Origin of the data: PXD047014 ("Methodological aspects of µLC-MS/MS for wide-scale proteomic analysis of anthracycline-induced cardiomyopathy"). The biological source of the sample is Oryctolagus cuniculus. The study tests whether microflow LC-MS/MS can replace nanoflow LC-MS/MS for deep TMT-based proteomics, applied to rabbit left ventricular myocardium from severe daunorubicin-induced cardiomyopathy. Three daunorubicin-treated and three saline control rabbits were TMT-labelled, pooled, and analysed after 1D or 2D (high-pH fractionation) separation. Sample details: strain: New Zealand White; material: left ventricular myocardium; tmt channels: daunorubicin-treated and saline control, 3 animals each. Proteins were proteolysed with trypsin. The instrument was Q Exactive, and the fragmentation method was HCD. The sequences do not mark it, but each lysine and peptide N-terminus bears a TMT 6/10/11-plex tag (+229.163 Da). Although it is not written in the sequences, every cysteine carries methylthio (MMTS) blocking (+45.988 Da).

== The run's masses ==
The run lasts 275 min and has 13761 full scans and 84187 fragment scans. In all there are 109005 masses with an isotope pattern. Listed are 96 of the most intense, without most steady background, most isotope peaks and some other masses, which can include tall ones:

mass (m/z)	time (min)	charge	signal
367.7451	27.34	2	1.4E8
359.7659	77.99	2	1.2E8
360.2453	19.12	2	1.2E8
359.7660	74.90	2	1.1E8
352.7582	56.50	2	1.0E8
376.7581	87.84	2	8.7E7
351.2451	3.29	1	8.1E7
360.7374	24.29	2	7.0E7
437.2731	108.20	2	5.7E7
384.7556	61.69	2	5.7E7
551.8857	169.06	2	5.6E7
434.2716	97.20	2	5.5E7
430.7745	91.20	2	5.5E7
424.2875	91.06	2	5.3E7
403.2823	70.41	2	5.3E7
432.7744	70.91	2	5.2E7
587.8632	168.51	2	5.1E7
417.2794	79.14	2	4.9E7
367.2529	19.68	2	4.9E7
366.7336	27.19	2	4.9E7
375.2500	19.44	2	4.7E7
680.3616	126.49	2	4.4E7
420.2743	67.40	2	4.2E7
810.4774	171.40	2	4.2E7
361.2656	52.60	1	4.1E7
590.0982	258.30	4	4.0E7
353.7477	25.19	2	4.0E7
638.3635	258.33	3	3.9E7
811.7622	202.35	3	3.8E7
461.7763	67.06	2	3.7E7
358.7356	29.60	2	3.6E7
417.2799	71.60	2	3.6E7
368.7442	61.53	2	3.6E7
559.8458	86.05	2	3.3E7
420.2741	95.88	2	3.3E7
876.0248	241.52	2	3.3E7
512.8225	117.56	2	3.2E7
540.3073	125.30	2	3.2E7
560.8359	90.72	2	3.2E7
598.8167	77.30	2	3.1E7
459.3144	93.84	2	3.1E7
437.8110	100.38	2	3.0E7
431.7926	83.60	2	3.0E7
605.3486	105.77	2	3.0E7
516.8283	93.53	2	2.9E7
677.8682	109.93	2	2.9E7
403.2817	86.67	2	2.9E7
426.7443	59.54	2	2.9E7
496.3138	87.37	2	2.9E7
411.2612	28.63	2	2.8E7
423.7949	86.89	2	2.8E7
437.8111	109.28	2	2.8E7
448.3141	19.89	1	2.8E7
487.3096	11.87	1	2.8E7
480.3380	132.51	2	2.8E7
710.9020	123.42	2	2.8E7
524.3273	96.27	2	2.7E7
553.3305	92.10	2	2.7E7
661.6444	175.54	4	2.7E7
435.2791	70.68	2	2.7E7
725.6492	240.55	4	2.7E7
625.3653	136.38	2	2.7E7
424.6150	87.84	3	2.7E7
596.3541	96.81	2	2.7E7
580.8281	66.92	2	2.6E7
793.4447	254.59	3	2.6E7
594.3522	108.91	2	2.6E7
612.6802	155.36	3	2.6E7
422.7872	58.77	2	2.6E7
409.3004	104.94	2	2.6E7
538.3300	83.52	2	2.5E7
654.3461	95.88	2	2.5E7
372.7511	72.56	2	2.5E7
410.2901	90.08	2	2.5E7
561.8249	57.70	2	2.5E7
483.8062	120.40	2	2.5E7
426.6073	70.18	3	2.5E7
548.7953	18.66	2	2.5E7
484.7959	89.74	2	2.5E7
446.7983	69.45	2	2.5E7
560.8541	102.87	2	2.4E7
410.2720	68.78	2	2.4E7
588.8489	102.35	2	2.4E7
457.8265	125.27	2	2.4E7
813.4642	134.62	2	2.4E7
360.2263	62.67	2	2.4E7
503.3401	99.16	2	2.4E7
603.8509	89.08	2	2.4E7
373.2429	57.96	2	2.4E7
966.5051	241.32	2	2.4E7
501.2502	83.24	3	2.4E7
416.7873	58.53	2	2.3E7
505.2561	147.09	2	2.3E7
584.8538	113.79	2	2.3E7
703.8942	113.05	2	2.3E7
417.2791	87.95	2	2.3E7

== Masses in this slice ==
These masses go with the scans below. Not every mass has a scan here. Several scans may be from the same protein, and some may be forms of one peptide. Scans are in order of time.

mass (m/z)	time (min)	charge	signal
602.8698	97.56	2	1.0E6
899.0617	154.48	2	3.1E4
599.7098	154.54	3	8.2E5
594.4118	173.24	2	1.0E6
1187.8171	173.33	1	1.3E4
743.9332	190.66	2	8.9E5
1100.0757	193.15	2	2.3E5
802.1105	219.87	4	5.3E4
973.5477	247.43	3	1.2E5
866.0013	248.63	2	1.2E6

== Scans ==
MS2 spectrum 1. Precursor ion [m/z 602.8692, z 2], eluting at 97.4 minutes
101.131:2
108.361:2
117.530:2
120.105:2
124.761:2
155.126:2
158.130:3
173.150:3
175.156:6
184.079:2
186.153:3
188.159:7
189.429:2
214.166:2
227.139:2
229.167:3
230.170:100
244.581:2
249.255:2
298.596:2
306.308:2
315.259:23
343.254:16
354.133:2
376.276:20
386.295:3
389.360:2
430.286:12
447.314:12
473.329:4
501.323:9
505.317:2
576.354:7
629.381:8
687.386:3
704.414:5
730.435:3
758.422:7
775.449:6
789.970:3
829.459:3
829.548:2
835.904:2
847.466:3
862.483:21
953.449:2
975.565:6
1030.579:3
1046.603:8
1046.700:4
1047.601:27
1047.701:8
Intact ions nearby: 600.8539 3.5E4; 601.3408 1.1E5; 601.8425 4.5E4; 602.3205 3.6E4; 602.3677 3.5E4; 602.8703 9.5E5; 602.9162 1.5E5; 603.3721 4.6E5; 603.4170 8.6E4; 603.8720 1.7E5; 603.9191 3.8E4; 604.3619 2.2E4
Rank 1: ISAQEAK
Estimated probability: 0.99
Peaks accounted for: intact tag = 230.170, a1 = 315.259, b1 = 343.254, y1 = 376.276, b2 = 430.286, y2 = 447.314, a3 = 473.329, b3 = 501.323, y3 = 576.354, b4 = 629.381, y4-NH3 = 687.386, y4 = 704.414, b5 = 758.422, y5 = 775.449, b6 = 829.459, y6 = 862.483

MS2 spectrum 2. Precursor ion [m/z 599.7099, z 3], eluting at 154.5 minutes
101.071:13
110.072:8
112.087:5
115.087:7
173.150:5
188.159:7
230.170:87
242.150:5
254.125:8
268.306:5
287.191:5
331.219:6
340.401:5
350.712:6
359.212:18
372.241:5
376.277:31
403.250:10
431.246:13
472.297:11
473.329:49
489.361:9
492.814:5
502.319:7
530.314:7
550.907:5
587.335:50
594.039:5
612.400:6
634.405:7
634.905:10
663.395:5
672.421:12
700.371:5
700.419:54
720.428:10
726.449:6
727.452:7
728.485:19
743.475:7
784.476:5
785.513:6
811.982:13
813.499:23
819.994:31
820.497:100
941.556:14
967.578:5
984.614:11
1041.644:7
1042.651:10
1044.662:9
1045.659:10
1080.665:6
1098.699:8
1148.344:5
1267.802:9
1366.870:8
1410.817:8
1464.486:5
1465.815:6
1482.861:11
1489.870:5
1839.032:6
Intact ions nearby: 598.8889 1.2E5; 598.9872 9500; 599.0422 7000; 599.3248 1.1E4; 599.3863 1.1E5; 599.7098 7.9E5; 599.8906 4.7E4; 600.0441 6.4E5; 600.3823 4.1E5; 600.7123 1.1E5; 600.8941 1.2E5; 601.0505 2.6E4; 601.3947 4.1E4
Rank 1: GGSVGLIQLNRPK
Estimated probability: 0.99
Peaks accounted for: imm. Q = 101.071, imm. R-NH3 = 112.087, intact tag = 230.170, b1 = 287.191, y4 2+ = 372.241, y1 = 376.277, a3 = 403.250, b3 = 431.246, y2 = 473.329, y6 2+ = 492.814, a4 = 502.319, b4 = 530.314, b5 = 587.335, precursor-NH3 3+ = 594.039, y3-NH3 = 612.400, y9 2+ = 634.405, y9 2+ isotope = 634.905, a6 = 672.421, b6 = 700.419, y4-NH3 = 726.449, y11 2+ = 727.452, y4 = 743.475, a7 = 785.513, b7 = 813.499, b8 = 941.556, y6-NH3 = 967.578, y6 = 984.614, y7-NH3 = 1080.665, y9 = 1267.802, y10 = 1366.870

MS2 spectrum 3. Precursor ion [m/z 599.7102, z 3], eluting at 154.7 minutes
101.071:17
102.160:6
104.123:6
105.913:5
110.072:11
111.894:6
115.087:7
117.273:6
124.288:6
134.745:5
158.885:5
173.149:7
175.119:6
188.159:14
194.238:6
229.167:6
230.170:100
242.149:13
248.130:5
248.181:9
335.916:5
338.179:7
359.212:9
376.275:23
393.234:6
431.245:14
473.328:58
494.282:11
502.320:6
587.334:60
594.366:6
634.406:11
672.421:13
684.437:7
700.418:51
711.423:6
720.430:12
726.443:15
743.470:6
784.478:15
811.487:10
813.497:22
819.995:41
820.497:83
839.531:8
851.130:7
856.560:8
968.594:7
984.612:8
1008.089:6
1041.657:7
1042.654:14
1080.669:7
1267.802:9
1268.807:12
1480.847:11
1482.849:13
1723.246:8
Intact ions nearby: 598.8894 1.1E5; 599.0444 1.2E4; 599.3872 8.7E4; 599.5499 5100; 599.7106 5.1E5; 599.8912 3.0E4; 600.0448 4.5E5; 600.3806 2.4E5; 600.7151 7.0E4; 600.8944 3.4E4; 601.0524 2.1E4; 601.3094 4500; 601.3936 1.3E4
Same precursor as scan 2 and at about the same time. Recurring here: that scan's b6, b7, y1, y2, y4, y6, y9 and y9 2+.
Rank 1: GGSVGLIQLNRPK
Estimated probability: 0.99
Peaks accounted for: imm. Q = 101.071, intact tag = 230.170, y1 = 376.275, b3 = 431.245, y2 = 473.328, b5 = 587.334, y9 2+ = 634.406, a6 = 672.421, b6 = 700.418, b12 2+ = 711.423, y4-NH3 = 726.443, y4 = 743.470, b7 = 813.497, y5-NH3 = 839.531, y5 = 856.560, y6 = 984.612, y7-NH3 = 1080.669, y9 = 1267.802, y9 isotope = 1268.807

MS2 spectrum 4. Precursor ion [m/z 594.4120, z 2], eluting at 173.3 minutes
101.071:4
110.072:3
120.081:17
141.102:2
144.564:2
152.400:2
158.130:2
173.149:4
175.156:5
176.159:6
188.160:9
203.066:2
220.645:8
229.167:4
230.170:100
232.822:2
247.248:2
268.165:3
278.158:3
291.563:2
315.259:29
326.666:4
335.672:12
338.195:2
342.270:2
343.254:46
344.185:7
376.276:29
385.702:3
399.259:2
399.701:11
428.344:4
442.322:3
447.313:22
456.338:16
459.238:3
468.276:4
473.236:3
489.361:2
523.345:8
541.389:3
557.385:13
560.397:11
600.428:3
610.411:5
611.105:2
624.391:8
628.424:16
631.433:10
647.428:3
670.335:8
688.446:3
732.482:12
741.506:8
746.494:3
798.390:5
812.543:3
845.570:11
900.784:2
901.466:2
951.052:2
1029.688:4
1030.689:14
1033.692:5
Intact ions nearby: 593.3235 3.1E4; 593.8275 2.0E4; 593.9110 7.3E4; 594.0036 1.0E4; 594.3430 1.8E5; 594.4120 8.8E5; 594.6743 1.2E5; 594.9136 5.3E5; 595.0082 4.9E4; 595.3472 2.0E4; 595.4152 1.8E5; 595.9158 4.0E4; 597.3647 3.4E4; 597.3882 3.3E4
Rank 1: IITAIAK
Estimated probability: 0.95
Peaks accounted for: intact tag = 230.170, a1 = 315.259, b1 = 343.254, y1 = 376.276, int ITAI = 399.259, a2 = 428.344, y2 = 447.313, b2 = 456.338, b3 = 557.385, y3 = 560.397, a4 = 600.428, b4-H2O = 610.411, b4 = 628.424, y4 = 631.433, y5 = 732.482, b5 = 741.506, b6 = 812.543, y6 = 845.570

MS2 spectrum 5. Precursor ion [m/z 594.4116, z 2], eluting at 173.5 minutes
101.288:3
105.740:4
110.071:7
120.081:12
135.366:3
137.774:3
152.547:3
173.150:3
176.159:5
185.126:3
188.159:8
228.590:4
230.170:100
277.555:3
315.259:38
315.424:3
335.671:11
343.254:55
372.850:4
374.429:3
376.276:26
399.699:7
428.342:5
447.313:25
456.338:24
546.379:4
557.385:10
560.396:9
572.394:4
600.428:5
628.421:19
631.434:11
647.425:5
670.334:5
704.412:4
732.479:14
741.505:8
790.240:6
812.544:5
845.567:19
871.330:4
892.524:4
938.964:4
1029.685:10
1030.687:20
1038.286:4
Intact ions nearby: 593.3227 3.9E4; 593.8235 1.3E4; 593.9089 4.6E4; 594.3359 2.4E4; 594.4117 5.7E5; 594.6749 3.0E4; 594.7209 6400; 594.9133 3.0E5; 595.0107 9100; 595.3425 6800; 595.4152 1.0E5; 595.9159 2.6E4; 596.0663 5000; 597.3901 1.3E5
Same precursor as scan 4 and at about the same time. The peaks in common include scan 4's b5, b6, y1, y2, y3, y4, y5 and y6.
Rank 1: IITAIAK
Estimated probability: 0.98
Peaks accounted for: int AI = 185.126, intact tag = 230.170, a1 = 315.259, b1 = 343.254, y1 = 376.276, a2 = 428.342, y2 = 447.313, b2 = 456.338, b3 = 557.385, y3 = 560.396, a4 = 600.428, b4 = 628.421, y4 = 631.434, y5 = 732.479, b5 = 741.505, b6 = 812.544, y6 = 845.567

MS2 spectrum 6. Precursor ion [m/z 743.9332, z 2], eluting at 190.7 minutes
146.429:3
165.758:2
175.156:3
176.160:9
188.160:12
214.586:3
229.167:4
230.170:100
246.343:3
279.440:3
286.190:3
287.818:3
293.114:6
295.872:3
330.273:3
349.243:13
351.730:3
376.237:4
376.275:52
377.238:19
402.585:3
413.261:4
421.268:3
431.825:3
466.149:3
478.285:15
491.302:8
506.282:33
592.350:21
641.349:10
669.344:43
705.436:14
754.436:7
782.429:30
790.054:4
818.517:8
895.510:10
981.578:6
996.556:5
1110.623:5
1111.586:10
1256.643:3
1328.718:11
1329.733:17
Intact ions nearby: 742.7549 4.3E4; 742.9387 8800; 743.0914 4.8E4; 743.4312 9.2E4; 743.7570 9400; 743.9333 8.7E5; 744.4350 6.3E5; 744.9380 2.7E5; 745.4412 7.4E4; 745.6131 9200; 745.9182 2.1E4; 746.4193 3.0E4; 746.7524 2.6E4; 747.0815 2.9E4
Rank 1: FEYIITDK
Estimated probability: 0.99
Peaks accounted for: intact tag = 230.170, int EY = 293.114, a1 = 349.243, y1 = 376.275, b1 = 377.238, a2 = 478.285, y2 = 491.302, b2 = 506.282, y3 = 592.350, a3 = 641.349, b3 = 669.344, y4 = 705.436, a4 = 754.436, b4 = 782.429, y5 = 818.517, b5 = 895.510, y6 = 981.578, b6 = 996.556, y7 = 1110.623, b7 = 1111.586

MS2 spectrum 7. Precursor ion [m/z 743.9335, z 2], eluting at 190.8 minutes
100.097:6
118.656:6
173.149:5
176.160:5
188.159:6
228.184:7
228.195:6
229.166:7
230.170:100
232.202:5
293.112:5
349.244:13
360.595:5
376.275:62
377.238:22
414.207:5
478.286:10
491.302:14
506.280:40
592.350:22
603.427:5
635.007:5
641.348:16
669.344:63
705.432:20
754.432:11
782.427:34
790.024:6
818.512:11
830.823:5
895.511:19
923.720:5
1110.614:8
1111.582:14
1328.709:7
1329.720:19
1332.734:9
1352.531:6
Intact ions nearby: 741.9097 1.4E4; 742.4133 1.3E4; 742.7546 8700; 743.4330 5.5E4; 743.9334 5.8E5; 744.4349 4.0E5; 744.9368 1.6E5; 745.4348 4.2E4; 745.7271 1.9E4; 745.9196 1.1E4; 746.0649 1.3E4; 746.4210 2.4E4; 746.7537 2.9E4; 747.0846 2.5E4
Same precursor as scan 6 and at about the same time. Shared peaks include scan 6's b5, b7, y1, y2, y3, y4, y5 and y7.
Rank 1: FEYIITDK
Estimated probability: 0.99
Peaks accounted for: intact tag = 230.170, int EY = 293.112, a1 = 349.244, y1 = 376.275, b1 = 377.238, a2 = 478.286, y2 = 491.302, b2 = 506.280, y3 = 592.350, a3 = 641.348, b3 = 669.344, y4 = 705.432, a4 = 754.432, b4 = 782.427, y5 = 818.512, b5 = 895.511, y7 = 1110.614, b7 = 1111.582

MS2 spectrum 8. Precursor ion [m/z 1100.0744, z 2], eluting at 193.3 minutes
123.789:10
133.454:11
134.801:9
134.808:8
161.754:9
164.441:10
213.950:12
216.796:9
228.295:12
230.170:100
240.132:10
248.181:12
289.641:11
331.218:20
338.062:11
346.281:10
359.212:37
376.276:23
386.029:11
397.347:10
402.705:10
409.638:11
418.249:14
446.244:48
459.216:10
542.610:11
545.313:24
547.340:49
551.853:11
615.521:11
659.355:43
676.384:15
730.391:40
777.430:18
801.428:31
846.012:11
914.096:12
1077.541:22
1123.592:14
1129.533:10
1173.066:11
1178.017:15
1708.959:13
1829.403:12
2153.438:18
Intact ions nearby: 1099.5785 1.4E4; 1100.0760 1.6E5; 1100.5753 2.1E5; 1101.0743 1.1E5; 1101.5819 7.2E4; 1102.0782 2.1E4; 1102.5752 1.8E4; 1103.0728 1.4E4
Rank 1: ESVNAAFEMTLTEGNK
Estimated probability: 0.99
Peaks accounted for: intact tag = 230.170, a1 = 331.218, b1 = 359.212, y1 = 376.276, a2 = 418.249, b2 = 446.244, b3 = 545.313, y3 = 547.340, b4 = 659.355, y4 = 676.384, b5 = 730.391, y5 = 777.430, b6 = 801.428, b8 = 1077.541

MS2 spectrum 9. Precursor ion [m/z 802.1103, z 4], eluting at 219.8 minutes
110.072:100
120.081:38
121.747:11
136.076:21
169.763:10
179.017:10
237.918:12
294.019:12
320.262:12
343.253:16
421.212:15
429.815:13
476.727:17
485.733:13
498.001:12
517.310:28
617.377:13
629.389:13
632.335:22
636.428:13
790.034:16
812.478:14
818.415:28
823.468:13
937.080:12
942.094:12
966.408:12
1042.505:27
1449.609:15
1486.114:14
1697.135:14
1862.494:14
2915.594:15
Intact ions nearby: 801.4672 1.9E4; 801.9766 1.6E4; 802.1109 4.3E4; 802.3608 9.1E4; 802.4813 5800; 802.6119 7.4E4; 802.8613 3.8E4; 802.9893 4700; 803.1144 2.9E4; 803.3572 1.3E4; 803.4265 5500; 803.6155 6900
Rank 1: EMQNHTFQDCYSSGFLSHWDQLTR
Estimated probability: 0.60
Alternatives: something unlisted (confidence 0.40)
Peaks accounted for: imm. H = 110.072, imm. F = 120.081, imm. Y = 136.076, b6-H2O 2+ = 476.727, b6 2+ = 485.733, y4 = 517.310, y5 = 632.335, y6 = 818.415, y8 = 1042.505

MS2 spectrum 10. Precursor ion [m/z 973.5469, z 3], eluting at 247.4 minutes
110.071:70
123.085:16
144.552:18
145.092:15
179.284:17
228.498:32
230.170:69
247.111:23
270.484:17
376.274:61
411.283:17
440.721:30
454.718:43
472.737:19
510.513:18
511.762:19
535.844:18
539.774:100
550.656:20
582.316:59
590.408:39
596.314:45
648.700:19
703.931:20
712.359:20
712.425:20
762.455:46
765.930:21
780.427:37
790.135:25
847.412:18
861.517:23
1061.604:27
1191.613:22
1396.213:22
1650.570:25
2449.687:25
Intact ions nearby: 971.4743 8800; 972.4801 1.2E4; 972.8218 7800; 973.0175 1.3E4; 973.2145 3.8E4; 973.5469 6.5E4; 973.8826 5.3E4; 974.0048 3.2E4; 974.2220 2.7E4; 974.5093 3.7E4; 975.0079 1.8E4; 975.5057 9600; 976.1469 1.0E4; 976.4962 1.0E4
Rank 1: GPEEEHLGLLGPVIWAEVGDTIK selected as M+1
Estimated probability: 0.90
Peaks accounted for: imm. H = 110.071, intact tag = 230.170, y1 = 376.274, b6 2+ = 454.718, b8 2+ = 539.774, y3 = 590.408, b9 2+ = 596.314, y5 = 762.455, y6 = 861.517, y8 = 1061.604, b9 = 1191.613

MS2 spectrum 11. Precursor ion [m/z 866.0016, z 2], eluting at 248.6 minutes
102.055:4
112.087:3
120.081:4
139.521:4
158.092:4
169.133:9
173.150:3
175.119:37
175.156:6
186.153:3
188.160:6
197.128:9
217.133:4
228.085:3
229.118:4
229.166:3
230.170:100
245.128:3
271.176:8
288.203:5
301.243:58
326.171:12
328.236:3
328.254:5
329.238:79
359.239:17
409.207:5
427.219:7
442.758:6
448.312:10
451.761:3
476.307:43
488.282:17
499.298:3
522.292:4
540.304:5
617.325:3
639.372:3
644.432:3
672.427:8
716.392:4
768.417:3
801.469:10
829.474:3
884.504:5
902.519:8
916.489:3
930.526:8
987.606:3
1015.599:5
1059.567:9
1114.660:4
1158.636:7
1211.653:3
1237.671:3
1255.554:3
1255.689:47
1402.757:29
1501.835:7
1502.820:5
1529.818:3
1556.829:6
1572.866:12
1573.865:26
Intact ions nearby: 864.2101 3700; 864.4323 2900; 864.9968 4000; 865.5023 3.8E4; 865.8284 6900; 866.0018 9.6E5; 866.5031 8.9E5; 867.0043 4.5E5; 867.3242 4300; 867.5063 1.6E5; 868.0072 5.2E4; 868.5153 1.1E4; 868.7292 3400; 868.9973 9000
Rank 1: VFPVETLVEEAIR
Estimated probability: 0.99
Peaks accounted for: imm. E = 102.055, imm. R-NH3 = 112.087, imm. F = 120.081, y1-NH3 = 158.092, int PV-CO = 169.133, y1 = 175.119, int PV = 197.128, int FP-CO = 217.133, int VE = 229.118, intact tag = 230.170, int FP = 245.128, y2-NH3 = 271.176, y2 = 288.203, a1 = 301.243, int PVE = 326.171, b1 = 329.238, y3 = 359.239, int PVET = 427.219, a2 = 448.312, b2 = 476.307, y4 = 488.282, int PVETL = 540.304, y5 = 617.325, int PVETLV = 639.372, a4 = 644.432, b4 = 672.427, y6 = 716.392, b5 = 801.469, y7 = 829.474, b6-H2O = 884.504, b6 = 902.519, y8 = 930.526, a7 = 987.606, b7 = 1015.599, y9 = 1059.567, b8 = 1114.660, y10 = 1158.636, y11-H2O = 1237.671, y11 = 1255.689, y12 = 1402.757

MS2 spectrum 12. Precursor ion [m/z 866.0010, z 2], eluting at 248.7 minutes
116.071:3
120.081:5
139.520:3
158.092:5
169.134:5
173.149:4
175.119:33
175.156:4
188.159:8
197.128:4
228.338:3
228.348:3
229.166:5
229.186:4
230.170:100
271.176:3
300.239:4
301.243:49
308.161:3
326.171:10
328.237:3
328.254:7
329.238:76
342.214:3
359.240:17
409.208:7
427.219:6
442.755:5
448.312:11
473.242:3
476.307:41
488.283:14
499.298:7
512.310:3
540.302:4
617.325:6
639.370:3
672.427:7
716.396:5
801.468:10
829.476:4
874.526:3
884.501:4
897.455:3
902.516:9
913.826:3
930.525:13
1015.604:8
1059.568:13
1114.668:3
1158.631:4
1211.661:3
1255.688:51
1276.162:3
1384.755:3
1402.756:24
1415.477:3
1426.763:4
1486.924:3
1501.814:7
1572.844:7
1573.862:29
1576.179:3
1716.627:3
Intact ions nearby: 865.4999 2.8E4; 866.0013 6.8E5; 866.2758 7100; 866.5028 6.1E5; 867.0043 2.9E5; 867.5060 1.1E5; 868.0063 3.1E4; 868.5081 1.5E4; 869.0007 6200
The same precursor as scan 11 and at about the same time. Recurring here: that scan's y5, y6, y7, y8, y9, y10, y11 and y12.
Rank 1: VFPVETLVEEAIR
Estimated probability: 0.99
Peaks accounted for: imm. F = 120.081, y1-NH3 = 158.092, int PV-CO = 169.134, y1 = 175.119, int PV = 197.128, intact tag = 230.170, y2-NH3 = 271.176, a1 = 301.243, int PVE-H2O = 308.161, int PVE = 326.171, b1 = 329.238, y3-NH3 = 342.214, y3 = 359.240, int PVET = 427.219, a2 = 448.312, int FPVE = 473.242, b2 = 476.307, y4 = 488.283, int PVETL = 540.302, y5 = 617.325, int PVETLV = 639.370, b4 = 672.427, y6 = 716.396, b5 = 801.468, y7 = 829.476, a6 = 874.526, b6-H2O = 884.501, b6 = 902.516, y8 = 930.525, b7 = 1015.604, y9 = 1059.568, b8 = 1114.668, y10 = 1158.631, y11 = 1255.688, y12-H2O = 1384.755, y12 = 1402.756

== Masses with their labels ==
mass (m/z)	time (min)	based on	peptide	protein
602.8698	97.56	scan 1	ISAQEAK	ECHS1
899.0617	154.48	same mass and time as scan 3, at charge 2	GGSVGLIQLNRPK	ECHS1
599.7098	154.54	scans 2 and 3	GGSVGLIQLNRPK	ECHS1
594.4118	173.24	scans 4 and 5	IITAIAK	ECHS1
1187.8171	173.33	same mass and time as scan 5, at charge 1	IITAIAK	ECHS1
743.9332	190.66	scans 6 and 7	FEYIITDK	ECHS1
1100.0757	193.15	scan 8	ESVNAAFEMTLTEGNK	ECHS1
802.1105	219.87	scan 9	EMQNHTFQDCYSSGFLSHWDQLTR (uncertain)	ECHS1, if the peptide is right
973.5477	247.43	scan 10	GPEEEHLGLLGPVIWAEVGDTIK selected as M+1	Ceruloplasmin (A0A5F9CI66)
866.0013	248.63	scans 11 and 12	VFPVETLVEEAIR	ECHS1

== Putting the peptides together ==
- Scans 1, 2, 3, 4, 5, 6, 7, 8, 11 and 12: 6 peptides of Enoyl-CoA hydratase, mitochondrial (ECHS1, G1SDD0). These scans cover residues 23-30, 34-46, 188-194, 202-214 and 225-247 of its 280 residues. Scan 9 may belong here too.